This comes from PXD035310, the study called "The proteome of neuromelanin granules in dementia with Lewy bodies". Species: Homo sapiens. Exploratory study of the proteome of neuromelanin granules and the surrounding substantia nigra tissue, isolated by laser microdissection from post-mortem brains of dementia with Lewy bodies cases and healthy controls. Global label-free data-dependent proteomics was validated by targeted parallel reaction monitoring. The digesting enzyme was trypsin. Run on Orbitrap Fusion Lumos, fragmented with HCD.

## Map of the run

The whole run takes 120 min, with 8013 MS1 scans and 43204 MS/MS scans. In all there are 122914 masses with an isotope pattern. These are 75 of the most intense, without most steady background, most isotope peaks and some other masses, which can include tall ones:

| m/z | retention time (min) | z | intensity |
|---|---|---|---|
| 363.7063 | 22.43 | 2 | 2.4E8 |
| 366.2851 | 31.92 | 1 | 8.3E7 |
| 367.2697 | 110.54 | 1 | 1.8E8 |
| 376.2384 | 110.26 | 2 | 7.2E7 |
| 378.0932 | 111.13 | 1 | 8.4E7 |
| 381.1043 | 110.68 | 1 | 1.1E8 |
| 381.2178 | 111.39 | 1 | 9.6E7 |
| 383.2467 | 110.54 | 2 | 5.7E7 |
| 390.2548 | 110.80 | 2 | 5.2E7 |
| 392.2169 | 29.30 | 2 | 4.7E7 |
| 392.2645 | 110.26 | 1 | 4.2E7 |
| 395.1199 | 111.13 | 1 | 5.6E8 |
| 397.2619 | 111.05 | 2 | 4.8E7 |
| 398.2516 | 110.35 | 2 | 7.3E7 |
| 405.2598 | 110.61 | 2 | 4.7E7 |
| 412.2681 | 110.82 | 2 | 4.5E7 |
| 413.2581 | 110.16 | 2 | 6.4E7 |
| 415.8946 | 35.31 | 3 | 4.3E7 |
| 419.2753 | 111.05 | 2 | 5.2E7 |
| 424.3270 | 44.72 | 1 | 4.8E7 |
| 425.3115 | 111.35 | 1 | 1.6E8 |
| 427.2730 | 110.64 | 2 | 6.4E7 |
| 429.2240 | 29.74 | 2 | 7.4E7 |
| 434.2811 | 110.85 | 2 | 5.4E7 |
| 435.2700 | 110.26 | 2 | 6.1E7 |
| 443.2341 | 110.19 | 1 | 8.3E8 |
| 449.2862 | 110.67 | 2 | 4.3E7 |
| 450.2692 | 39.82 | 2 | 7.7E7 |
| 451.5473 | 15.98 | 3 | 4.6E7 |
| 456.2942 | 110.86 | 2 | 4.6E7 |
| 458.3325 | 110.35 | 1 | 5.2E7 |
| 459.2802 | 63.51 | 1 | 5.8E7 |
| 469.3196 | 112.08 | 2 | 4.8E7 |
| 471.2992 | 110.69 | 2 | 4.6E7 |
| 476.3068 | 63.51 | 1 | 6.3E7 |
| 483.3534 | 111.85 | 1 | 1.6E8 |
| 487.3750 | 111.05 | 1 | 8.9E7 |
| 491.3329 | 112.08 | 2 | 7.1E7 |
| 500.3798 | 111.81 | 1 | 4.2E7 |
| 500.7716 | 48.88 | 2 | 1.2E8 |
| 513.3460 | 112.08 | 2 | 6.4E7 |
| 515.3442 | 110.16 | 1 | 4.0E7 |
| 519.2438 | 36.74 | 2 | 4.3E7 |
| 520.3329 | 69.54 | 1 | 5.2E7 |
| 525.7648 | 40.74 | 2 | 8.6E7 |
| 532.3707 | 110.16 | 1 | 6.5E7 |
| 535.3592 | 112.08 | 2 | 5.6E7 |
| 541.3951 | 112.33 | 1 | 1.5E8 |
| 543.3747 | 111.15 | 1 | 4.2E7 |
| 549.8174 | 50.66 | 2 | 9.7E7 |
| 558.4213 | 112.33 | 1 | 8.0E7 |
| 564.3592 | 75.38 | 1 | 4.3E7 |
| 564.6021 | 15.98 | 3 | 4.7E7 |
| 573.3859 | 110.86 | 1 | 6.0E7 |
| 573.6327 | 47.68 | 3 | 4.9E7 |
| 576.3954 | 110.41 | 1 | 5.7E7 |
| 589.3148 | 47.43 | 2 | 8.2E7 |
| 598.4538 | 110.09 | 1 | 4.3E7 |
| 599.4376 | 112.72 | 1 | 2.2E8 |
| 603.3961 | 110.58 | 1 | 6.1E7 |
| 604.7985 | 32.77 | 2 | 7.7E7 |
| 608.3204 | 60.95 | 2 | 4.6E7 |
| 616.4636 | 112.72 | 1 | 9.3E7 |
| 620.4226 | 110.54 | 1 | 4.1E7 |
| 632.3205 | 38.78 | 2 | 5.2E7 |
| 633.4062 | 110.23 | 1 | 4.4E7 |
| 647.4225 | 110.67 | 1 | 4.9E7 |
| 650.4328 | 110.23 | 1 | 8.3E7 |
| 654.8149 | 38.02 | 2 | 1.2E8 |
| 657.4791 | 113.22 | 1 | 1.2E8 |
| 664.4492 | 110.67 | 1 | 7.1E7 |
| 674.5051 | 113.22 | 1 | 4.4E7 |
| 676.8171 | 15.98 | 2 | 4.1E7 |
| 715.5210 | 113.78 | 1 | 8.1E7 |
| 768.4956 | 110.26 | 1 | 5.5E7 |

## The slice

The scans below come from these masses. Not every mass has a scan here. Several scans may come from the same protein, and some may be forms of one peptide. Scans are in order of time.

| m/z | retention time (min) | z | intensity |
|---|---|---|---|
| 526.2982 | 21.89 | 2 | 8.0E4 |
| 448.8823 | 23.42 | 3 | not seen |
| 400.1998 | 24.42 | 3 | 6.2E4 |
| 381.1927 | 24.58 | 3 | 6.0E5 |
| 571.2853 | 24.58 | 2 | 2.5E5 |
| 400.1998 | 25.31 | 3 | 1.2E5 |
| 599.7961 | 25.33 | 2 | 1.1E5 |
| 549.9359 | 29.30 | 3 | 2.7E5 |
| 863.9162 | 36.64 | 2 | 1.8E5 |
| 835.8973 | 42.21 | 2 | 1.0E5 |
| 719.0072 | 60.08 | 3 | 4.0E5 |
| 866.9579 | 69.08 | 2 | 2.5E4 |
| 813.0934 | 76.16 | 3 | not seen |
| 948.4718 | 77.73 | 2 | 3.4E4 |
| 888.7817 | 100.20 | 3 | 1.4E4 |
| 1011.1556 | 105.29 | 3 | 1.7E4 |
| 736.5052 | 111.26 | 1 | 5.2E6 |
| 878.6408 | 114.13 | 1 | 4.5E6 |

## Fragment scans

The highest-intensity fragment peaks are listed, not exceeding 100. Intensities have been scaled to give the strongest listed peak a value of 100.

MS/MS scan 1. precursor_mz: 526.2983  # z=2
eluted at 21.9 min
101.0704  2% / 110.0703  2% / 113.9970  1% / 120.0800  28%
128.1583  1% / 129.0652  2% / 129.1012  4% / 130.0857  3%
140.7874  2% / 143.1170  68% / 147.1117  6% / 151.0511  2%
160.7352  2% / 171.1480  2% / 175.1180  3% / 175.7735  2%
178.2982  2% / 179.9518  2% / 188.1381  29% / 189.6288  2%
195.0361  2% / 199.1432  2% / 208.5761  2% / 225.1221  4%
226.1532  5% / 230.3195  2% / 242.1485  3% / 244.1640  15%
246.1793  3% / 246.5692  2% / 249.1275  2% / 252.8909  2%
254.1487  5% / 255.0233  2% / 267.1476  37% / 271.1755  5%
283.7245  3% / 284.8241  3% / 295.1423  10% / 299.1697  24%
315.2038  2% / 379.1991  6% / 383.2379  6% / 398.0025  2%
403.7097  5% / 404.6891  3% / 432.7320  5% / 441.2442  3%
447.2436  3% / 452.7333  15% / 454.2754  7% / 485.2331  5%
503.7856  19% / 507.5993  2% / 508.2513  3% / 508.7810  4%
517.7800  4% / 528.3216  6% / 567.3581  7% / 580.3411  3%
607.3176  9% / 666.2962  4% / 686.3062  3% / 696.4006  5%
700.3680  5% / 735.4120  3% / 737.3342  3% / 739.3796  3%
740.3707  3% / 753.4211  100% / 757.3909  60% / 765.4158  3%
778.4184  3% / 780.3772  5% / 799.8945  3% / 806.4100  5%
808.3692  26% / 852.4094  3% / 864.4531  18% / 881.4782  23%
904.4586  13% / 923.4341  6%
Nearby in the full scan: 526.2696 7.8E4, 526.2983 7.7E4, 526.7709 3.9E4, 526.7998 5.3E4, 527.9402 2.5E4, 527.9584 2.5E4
Peptide: (cam)-LQGEIAHVK (85%)
Fragment ions: 147.1117 is y1 | 246.1793 is y2 | 383.2379 is y3 | 454.2754 is y4 | 567.3581 is y5 | 696.4006 is y6 | 753.4211 is y7 | 881.4782 is y8 | 441.2442 is y8^2 | 299.1697 is b2 | 485.2331 is b4 | 806.4100 is b7 | 403.7097 is b7^2 | 129.1012 is y1-H2O | 130.0857 is y1-NH3 | 735.4120 is y7-H2O | 864.4531 is y8-NH3 | 432.7320 is y8-NH3^2 | 143.1170 is a1 | 271.1755 is a2 | 778.4184 is a7 | 517.7800 is precursor-NH3^2 | 101.0704 is immonium Q | 110.0703 is immonium H

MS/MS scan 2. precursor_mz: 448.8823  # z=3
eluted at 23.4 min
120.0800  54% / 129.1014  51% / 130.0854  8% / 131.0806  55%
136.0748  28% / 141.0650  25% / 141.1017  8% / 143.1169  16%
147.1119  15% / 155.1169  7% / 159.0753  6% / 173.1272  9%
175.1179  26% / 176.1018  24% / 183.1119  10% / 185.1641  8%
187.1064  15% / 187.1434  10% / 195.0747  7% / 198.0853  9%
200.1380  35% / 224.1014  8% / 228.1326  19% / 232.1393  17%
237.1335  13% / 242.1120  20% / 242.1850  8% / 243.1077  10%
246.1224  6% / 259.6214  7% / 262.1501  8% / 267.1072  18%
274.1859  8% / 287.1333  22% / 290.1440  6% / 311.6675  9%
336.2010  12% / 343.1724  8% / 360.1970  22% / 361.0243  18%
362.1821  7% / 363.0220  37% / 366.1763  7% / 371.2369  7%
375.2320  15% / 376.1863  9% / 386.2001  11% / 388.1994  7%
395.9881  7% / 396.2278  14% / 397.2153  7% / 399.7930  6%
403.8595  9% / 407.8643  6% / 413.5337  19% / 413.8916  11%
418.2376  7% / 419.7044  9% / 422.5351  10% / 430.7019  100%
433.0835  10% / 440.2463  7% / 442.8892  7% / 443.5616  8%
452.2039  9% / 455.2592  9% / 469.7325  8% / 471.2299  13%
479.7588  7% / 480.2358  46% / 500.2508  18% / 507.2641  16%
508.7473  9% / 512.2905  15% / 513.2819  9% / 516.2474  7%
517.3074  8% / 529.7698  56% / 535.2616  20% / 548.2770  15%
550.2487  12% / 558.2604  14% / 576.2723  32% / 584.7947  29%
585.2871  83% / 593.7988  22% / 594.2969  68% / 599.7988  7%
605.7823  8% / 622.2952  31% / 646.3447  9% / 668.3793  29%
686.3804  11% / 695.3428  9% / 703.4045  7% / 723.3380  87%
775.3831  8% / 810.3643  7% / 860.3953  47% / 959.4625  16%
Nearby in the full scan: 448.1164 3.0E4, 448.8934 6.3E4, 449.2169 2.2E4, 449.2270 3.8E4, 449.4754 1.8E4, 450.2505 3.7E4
Peptide: (cam)-RSTSSFSC(cam)LSR (45%)
Fragment ions: 175.1179 is y1 | 262.1501 is y2 | 375.2320 is y3 | 535.2616 is y4 | 622.2952 is y5 | 576.2723 is b5 | 723.3380 is b6 | 810.3643 is b7 | 259.6214 is y4-NH3^2 | 471.2299 is b4-H2O | 558.2604 is b5-H2O | 548.2770 is a5 | 695.3428 is a6 | 120.0800 is immonium F

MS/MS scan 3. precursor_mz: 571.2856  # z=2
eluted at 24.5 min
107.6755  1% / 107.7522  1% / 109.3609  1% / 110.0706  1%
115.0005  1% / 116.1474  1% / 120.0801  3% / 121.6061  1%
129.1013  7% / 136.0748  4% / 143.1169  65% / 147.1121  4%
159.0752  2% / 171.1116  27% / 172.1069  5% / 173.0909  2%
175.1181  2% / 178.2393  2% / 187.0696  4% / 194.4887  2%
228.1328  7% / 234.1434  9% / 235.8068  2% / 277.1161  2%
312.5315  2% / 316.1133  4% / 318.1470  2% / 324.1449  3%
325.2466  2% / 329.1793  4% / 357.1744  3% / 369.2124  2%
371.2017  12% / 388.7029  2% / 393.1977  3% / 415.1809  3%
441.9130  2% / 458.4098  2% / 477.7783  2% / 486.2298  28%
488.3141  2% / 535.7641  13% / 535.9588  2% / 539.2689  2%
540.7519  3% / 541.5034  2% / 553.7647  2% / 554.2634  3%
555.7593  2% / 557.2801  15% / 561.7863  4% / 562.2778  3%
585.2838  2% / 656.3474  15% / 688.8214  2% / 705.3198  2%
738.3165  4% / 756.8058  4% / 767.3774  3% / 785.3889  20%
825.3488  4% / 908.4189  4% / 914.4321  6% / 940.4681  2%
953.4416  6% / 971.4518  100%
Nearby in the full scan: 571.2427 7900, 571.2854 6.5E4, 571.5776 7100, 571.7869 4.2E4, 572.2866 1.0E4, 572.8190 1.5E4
Peptide: AVGEEVWHSK (99%)
Fragment ions: 147.1121 is y1 | 234.1434 is y2 | 371.2017 is y3 | 557.2801 is y4 | 656.3474 is y5 | 785.3889 is y6 | 393.1977 is y6^2 | 914.4321 is y7 | 971.4518 is y8 | 486.2298 is y8^2 | 535.7641 is y9^2 | 171.1116 is b2 | 228.1328 is b3 | 357.1744 is b4 | 585.2838 is b6 | 908.4189 is b8 | 129.1013 is y1-H2O | 539.2689 is y4-H2O | 767.3774 is y6-H2O | 953.4416 is y8-H2O | 143.1169 is a2 | 329.1793 is a4 | 562.2778 is precursor-H2O^2 | 159.0752 is internal GE-CO | 187.0696 is internal GE | 316.1133 is internal GEE | 324.1449 is internal WH | 415.1809 is internal VGEE | 110.0706 is immonium H

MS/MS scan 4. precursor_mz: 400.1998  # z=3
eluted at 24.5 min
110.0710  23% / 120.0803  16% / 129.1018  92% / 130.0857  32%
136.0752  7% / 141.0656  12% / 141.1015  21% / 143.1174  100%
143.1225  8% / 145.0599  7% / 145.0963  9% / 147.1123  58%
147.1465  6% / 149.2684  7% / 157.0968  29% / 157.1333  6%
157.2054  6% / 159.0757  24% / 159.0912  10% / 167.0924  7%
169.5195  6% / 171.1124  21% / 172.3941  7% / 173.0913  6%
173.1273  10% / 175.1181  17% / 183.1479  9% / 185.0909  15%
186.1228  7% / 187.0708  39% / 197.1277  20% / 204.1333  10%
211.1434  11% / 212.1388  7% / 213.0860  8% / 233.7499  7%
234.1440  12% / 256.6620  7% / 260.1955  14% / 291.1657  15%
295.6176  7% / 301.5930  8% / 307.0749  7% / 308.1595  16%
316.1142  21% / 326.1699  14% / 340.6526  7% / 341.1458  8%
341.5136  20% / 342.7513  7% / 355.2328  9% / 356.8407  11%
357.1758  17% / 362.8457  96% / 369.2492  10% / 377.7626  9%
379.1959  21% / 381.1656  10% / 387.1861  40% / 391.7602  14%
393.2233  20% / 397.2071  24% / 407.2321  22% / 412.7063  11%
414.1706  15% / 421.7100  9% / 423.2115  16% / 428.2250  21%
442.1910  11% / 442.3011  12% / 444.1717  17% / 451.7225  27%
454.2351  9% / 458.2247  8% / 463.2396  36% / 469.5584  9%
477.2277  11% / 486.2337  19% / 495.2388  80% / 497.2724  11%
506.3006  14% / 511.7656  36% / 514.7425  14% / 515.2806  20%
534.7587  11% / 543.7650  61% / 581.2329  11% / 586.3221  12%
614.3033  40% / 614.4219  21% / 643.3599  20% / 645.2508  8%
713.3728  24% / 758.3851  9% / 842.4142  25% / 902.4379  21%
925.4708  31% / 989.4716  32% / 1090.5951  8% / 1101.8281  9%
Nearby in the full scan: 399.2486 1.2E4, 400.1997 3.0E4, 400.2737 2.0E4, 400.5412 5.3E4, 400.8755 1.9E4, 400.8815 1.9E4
Compared with scan 3, the neutral mass is about 57.02 Da heavier. The peaks in common include that scan's b2, b4, y1 and y2. Shifted by that mass, divided by the ion's charge: that scan's y3 to 428.2250, y4 to 614.3033, y5 to 713.3728, y6 to 842.4142, y6^2 to 421.7100.
Peptide: AVGEEVWH(cam)SK (70%)
Fragment ions: 147.1123 is y1 | 234.1440 is y2 | 428.2250 is y3 | 614.3033 is y4 | 713.3728 is y5 | 842.4142 is y6 | 421.7100 is y6^2 | 486.2337 is y7^2 | 514.7425 is y8^2 | 171.1124 is b2 | 357.1758 is b4 | 129.1018 is y1-H2O | 130.0857 is y1-NH3 | 412.7063 is y6-H2O^2 | 477.2277 is y7-H2O^2 | 143.1174 is a2 | 316.1142 is internal GEE | 110.0710 is immonium H | 159.0912 is immonium W

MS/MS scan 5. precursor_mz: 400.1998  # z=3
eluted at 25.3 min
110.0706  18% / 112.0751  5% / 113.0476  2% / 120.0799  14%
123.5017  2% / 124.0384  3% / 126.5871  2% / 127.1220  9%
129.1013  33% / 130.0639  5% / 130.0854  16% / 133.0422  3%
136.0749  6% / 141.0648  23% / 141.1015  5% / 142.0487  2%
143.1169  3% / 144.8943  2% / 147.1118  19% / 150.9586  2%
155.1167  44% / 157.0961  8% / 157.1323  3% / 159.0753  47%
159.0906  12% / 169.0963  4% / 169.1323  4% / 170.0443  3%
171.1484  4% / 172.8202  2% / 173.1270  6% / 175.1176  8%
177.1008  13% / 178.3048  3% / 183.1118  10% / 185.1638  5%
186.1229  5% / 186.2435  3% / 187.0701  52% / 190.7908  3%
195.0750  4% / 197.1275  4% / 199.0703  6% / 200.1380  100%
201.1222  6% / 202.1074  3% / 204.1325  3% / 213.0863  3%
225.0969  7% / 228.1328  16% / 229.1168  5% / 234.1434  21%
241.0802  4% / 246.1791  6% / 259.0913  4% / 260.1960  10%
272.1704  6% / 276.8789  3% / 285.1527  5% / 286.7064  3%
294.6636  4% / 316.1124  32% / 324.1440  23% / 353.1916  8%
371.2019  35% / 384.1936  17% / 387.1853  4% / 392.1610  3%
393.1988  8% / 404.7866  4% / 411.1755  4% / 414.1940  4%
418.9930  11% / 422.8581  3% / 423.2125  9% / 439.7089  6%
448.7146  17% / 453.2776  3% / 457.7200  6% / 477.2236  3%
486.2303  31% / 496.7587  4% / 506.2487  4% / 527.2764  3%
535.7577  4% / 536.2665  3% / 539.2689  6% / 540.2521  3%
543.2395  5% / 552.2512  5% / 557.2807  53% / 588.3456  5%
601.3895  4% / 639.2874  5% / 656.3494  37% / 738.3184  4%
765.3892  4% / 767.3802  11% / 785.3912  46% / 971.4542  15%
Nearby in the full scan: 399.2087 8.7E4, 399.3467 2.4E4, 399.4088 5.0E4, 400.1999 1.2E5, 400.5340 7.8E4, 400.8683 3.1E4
Compared with scan 3, this peptide measures about 57.02 Da heavier. Shared peaks include scan 3's y2, y3, y4, y5, y6, y6^2, y8 and y8^2. Shifted by that mass: scan 3's b2 to 228.1328, b3 to 285.1527, b4 to 414.1940.
Peptide: (cam)-AVGEEVWHSK (70%)
Fragment ions: 147.1118 is y1 | 234.1434 is y2 | 371.2019 is y3 | 557.2807 is y4 | 656.3494 is y5 | 785.3912 is y6 | 393.1988 is y6^2 | 457.7200 is y7^2 | 971.4542 is y8 | 486.2303 is y8^2 | 228.1328 is b2 | 285.1527 is b3 | 414.1940 is b4 | 543.2395 is b5 | 129.1013 is y1-H2O | 130.0854 is y1-NH3 | 353.1916 is y3-H2O | 177.1008 is y3-H2O^2 | 539.2689 is y4-H2O | 540.2521 is y4-NH3 | 767.3802 is y6-H2O | 384.1936 is y6-H2O^2 | 448.7146 is y7-H2O^2 | 477.2236 is y8-H2O^2 | 200.1380 is a2 | 157.0961 is internal VG | 159.0753 is internal GE-CO | 187.0701 is internal GE | 201.1222 is internal EV-CO | 225.0969 is internal HS | 229.1168 is internal EV | 241.0802 is internal EE-H2O | 259.0913 is internal EE | 316.1124 is internal GEE | 324.1440 is internal WH | 411.1755 is internal WHS | 423.2125 is internal VWH | 552.2512 is internal EVWH | 110.0706 is immonium H | 159.0906 is immonium W

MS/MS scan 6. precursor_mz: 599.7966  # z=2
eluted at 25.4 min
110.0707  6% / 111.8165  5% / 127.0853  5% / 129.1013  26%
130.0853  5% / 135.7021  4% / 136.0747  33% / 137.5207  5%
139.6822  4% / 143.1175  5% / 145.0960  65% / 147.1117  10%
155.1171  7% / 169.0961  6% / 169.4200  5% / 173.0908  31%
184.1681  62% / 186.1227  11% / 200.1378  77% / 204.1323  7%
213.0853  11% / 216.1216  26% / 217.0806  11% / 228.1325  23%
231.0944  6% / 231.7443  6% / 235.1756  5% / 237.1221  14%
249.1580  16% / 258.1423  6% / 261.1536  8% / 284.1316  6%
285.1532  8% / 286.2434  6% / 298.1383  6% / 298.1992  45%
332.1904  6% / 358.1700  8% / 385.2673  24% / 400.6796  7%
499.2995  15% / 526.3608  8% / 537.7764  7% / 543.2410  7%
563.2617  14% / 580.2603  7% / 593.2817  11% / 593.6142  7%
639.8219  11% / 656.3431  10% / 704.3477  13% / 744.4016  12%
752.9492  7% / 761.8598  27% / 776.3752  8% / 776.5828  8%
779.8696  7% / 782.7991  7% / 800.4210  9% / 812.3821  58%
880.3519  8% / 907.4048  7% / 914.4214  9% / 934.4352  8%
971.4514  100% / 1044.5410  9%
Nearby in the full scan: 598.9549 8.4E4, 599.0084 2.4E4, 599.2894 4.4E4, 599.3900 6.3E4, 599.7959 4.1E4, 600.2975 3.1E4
Peptide: unassigned

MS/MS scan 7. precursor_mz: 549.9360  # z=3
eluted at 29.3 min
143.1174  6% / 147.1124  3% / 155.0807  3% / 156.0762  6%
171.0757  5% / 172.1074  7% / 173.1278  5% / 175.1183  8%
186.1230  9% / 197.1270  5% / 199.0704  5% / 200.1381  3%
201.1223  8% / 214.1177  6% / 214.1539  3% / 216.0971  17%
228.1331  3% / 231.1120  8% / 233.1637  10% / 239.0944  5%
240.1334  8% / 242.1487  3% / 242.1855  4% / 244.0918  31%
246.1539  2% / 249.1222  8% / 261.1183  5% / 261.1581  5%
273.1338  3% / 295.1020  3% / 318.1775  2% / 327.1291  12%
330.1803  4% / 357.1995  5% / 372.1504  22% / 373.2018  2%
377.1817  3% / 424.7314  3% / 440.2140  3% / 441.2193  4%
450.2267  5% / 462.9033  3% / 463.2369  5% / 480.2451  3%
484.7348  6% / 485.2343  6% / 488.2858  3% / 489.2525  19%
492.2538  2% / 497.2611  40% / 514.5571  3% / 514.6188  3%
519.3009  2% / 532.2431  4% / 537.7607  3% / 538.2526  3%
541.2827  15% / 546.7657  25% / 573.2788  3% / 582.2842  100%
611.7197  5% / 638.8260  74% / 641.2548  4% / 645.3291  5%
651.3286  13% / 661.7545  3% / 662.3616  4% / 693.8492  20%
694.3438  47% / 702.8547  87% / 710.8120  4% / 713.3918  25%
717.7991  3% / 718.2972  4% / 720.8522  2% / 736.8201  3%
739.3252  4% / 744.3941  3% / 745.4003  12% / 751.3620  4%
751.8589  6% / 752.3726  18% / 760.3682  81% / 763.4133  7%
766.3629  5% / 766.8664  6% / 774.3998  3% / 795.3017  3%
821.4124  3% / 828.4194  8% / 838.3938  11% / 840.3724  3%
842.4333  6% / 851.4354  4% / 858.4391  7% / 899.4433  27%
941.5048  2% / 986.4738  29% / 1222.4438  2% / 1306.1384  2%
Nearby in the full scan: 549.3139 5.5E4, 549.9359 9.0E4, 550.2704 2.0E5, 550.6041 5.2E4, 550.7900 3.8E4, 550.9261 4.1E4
Peptide: (cam)-ADQLADESLESTRR (80%)
Fragment ions: 175.1183 is y1 | 519.3009 is y4 | 424.7314 is y7^2 | 489.2525 is y8^2 | 546.7657 is y9^2 | 582.2842 is y10^2 | 638.8260 is y11^2 | 702.8547 is y12^2 | 760.3682 is y13^2 | 244.0918 is b2 | 372.1504 is b3 | 485.2343 is b4 | 744.3941 is y6-NH3 | 480.2451 is y8-H2O^2 | 537.7607 is y9-H2O^2 | 573.2788 is y10-H2O^2 | 693.8492 is y12-H2O^2 | 694.3438 is y12-NH3^2 | 751.3620 is y13-H2O^2 | 751.8589 is y13-NH3^2 | 216.0971 is a2 | 173.1278 is internal SL-CO | 201.1223 is internal SL | 214.1539 is internal QL-CO | 242.1487 is internal QL

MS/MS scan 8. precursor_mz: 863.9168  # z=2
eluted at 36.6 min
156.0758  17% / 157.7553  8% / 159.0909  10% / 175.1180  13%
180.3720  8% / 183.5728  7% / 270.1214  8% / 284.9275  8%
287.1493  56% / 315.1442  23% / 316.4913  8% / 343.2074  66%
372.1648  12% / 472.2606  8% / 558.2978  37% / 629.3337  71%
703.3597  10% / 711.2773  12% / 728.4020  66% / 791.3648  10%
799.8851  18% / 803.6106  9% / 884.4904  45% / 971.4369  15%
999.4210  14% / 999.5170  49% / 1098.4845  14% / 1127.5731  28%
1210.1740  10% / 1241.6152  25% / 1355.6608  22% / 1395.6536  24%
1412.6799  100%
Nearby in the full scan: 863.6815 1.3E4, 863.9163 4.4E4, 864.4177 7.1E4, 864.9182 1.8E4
Peptide: (cam)-AWGNNQDGVVASQPAR (65%)
Fragment ions: 175.1180 is y1 | 343.2074 is y3 | 558.2978 is y5 | 629.3337 is y6 | 728.4020 is y7 | 884.4904 is y9 | 999.5170 is y10 | 1127.5731 is y11 | 1241.6152 is y12 | 1355.6608 is y13 | 1412.6799 is y14 | 799.8851 is y15^2 | 315.1442 is b2 | 372.1648 is b3 | 999.4210 is b9 | 1098.4845 is b10 | 1395.6536 is y14-NH3 | 791.3648 is y15-NH3^2 | 711.2773 is b6-NH3 | 287.1493 is a2 | 159.0909 is immonium W

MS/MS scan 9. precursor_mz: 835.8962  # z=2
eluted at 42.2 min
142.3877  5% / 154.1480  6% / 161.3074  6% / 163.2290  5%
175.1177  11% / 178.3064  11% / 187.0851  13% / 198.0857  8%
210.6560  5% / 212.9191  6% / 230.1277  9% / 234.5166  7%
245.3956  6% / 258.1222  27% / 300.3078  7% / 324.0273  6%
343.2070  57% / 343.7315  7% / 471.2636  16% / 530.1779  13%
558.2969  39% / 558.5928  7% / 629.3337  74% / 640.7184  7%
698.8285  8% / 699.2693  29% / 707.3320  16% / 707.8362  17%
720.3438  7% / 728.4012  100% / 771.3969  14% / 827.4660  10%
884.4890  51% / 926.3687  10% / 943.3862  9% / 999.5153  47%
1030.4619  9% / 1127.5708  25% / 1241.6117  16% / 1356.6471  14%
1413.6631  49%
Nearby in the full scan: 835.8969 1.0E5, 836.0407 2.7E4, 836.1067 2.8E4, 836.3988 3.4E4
Peptide: AWGN(deam)NQDGVVASQPAR (95%)
Fragment ions: 175.1177 is y1 | 343.2070 is y3 | 471.2636 is y4 | 558.2969 is y5 | 629.3337 is y6 | 728.4012 is y7 | 827.4660 is y8 | 884.4890 is y9 | 999.5153 is y10 | 1127.5708 is y11 | 1241.6117 is y12 | 1356.6471 is y13 | 1413.6631 is y14 | 707.3320 is y14^2 | 258.1222 is b2 | 943.3862 is b9 | 698.8285 is y14-NH3^2 | 926.3687 is b9-NH3 | 230.1277 is a2 | 707.8362 is y14^2 M+1

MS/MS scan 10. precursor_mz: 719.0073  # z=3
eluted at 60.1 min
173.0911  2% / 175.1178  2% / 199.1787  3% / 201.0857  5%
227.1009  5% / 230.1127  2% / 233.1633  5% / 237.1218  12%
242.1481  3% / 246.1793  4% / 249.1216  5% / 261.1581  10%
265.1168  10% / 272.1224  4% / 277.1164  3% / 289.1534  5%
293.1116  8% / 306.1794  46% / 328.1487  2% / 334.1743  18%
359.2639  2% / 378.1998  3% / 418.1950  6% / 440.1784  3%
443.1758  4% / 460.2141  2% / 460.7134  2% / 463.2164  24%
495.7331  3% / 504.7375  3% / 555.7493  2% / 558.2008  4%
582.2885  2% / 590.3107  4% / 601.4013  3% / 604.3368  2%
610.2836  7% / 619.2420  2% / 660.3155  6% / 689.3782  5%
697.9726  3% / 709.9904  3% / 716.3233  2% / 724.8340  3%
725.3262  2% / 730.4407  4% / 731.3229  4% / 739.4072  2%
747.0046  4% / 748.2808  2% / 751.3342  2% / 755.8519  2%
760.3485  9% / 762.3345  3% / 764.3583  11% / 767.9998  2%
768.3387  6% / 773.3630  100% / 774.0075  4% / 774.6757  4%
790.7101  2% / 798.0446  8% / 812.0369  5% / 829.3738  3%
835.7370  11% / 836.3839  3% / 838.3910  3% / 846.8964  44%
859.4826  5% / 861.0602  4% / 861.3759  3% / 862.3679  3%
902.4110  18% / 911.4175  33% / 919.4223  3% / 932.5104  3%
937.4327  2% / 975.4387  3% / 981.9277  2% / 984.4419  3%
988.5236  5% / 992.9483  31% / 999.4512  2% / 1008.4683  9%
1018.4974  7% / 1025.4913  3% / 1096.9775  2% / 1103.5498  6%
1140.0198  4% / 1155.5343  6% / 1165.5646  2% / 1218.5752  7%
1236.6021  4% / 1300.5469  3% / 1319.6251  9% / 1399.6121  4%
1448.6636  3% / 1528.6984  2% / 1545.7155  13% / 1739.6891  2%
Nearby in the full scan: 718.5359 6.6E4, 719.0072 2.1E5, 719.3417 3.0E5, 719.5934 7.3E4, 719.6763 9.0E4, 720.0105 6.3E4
Peptide: (cam)-IYEFPETDDEEENKLVK (85%)
Fragment ions: 246.1793 is y2 | 359.2639 is y3 | 601.4013 is y5 | 730.4407 is y6 | 859.4826 is y7 | 988.5236 is y8 | 1103.5498 is y9 | 1218.5752 is y10 | 1319.6251 is y11 | 660.3155 is y11^2 | 1448.6636 is y12 | 724.8340 is y12^2 | 1545.7155 is y13 | 773.3630 is y13^2 | 846.8964 is y14^2 | 911.4175 is y15^2 | 992.9483 is y16^2 | 334.1743 is b2 | 463.2164 is b3 | 610.2836 is b4 | 836.3839 is b6 | 937.4327 is b7 | 716.3233 is y12-NH3^2 | 1528.6984 is y13-NH3 | 764.3583 is y13-H2O^2 | 838.3910 is y14-NH3^2 | 902.4110 is y15-H2O^2 | 984.4419 is y16-NH3^2 | 919.4223 is b7-H2O | 306.1794 is a2 | 582.2885 is a4 | 227.1009 is internal PE | 249.1216 is internal EF-CO | 265.1168 is internal YE-CO | 277.1164 is internal EF | 293.1116 is internal YE | 328.1487 is internal PET | 440.1784 is internal YEF | 443.1758 is internal PETD | 558.2008 is internal PETDD

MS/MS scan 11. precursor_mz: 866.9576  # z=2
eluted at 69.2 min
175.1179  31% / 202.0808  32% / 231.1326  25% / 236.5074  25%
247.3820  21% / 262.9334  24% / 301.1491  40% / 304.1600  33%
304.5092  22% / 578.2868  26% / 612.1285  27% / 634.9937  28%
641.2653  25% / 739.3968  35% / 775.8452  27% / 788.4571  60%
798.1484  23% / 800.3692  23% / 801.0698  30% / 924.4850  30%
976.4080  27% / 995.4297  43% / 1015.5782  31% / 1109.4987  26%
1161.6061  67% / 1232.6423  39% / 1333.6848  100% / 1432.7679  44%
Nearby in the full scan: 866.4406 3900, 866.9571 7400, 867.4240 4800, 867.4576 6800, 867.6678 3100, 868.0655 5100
Peptide: SNVVTASTSIQLLDER (90%)
Fragment ions: 175.1179 is y1 | 304.1600 is y2 | 1161.6061 is y10 | 1232.6423 is y11 | 1333.6848 is y12 | 1432.7679 is y13 | 202.0808 is b2 | 301.1491 is b3

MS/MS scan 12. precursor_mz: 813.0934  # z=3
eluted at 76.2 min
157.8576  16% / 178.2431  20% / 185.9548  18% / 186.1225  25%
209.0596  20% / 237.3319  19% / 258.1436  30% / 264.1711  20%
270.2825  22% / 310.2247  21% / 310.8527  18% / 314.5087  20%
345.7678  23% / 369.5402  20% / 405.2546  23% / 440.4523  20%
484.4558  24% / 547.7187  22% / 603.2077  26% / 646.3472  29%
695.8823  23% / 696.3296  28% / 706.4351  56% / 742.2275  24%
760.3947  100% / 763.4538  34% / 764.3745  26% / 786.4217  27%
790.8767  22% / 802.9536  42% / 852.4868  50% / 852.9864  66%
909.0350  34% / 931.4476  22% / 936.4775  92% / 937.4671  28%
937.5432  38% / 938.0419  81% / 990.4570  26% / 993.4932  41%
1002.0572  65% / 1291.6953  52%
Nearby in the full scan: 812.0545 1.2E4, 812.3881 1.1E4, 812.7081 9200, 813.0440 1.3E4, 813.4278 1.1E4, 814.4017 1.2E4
Peptide: EASM(ox)EGIVTIVGLK(cam)PETTYAVR (25%); or EASM(ox)EGIVTIVGLKPE(cam)TTYAVR (10%)
Fragment ions, assuming the first: 936.4775 is y8 | 1291.6953 is y11 | 646.3472 is y11^2 | 695.8823 is y12^2 | 802.9536 is y14^2 | 852.4868 is y15^2 | 909.0350 is y16^2 | 937.5432 is y17^2 | 1002.0572 is y18^2 | 603.2077 is b6-H2O | 852.9864 is y15^2 M+1 | 938.0419 is y17^2 M+1

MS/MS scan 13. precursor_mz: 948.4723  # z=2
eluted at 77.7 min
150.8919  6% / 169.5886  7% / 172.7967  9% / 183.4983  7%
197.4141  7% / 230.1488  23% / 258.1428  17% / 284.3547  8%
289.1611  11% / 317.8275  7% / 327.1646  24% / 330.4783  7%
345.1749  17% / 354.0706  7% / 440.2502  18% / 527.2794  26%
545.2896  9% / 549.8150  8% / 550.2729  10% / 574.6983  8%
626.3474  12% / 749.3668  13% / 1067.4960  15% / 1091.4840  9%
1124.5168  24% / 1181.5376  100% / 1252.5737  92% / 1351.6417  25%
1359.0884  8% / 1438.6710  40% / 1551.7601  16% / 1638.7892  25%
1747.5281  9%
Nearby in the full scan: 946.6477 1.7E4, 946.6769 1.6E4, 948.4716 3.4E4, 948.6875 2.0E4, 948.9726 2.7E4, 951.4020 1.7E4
Peptide: (cam)-SISISVAGGGGGFGAAGGFGGR (60%)
Fragment ions: 289.1611 is y3 | 550.2729 is y6 | 749.3668 is y9 | 1067.4960 is y13 | 1124.5168 is y14 | 1181.5376 is y15 | 1252.5737 is y16 | 1351.6417 is y17 | 1438.6710 is y18 | 1551.7601 is y19 | 1638.7892 is y20 | 258.1428 is b2 | 345.1749 is b3 | 545.2896 is b5 | 327.1646 is b3-H2O | 440.2502 is b4-H2O | 527.2794 is b5-H2O | 626.3474 is b6-H2O | 230.1488 is a2

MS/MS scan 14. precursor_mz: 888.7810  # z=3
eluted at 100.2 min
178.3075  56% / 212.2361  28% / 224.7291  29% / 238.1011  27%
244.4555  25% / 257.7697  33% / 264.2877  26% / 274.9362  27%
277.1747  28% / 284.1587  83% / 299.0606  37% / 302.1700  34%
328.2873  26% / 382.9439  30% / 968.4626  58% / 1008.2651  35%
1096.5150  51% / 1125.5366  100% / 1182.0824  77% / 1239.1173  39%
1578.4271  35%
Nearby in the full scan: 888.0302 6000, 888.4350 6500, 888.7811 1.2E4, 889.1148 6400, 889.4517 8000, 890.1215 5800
Peptide: STLINSLFLTDLYSPEYPGPSH(cam)R (30%); or STLINSLFLTDLYSPE(cam)YPGPSHR (5%)
Fragment ions, assuming the first: 1096.5150 is y9 | 968.4626 is y16^2 | 1125.5366 is y19^2 | 1182.0824 is y20^2 | 302.1700 is b3 | 284.1587 is b3-H2O

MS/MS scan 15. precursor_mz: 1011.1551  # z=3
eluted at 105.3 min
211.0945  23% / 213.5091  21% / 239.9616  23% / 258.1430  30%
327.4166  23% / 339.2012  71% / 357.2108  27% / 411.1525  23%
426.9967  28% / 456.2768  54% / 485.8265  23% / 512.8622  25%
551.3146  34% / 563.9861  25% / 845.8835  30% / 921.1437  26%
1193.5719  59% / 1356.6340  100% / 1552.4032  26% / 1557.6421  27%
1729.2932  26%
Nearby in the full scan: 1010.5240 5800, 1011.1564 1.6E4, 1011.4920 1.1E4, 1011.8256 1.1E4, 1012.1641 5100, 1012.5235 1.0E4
Peptide: (cam)-ISVVWNDDSSSTLTIYNANIDDAGIYK (40%)
Fragment ions: 551.3146 is y5 | 1193.5719 is y11 | 1356.6340 is y12 | 258.1430 is b2 | 357.2108 is b3 | 456.2768 is b4 | 339.2012 is b3-H2O

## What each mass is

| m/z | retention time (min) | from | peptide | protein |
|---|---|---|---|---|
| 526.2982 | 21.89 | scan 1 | (cam)-LQGEIAHVK | KRT2 (or a close relative) |
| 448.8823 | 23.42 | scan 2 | (cam)-RSTSSFSC(cam)LSR (only a guess) | KRT2 (or a close relative), if the peptide is right |
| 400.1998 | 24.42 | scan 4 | AVGEEVWH(cam)SK (uncertain) | NCAM1, if the peptide is right |
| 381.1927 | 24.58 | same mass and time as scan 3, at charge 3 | AVGEEVWHSK | NCAM1 |
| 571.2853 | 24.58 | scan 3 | AVGEEVWHSK | NCAM1 |
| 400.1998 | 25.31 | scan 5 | (cam)-AVGEEVWHSK (uncertain) | NCAM1, if the peptide is right |
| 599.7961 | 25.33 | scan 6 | unlabelled | - |
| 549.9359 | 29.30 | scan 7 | (cam)-ADQLADESLESTRR (uncertain) | SNAP25, if the peptide is right |
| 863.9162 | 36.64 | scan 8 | (cam)-AWGNNQDGVVASQPAR (uncertain) | SNAP25, if the peptide is right |
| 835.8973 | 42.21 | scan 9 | AWGN(deam)NQDGVVASQPAR | SNAP25 |
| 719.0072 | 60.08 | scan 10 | (cam)-IYEFPETDDEEENKLVK | SEPTIN7 |
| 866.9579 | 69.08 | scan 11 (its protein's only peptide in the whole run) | SNVVTASTSIQLLDER | CACNA2D3 (rests on one peptide) |
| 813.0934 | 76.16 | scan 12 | EASM(ox)EGIVTIVGLK(cam)PETTYAVR (only a guess) | NCAM1, if the peptide is right |
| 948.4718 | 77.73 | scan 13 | (cam)-SISISVAGGGGGFGAAGGFGGR (uncertain) | KRT2 (or a close relative), if the peptide is right |
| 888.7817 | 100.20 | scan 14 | STLINSLFLTDLYSPEYPGPSH(cam)R (only a guess) | SEPTIN7, if the peptide is right |
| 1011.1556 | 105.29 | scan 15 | (cam)-ISVVWNDDSSSTLTIYNANIDDAGIYK (only a guess) | NCAM1, if the peptide is right |
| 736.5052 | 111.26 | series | likely a PEG-type polymer or detergent, one of a series 44.026 Da apart in neutral mass | - |
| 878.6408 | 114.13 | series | likely a PEG-type polymer or detergent, one of a series 44.026 Da apart in neutral mass | - |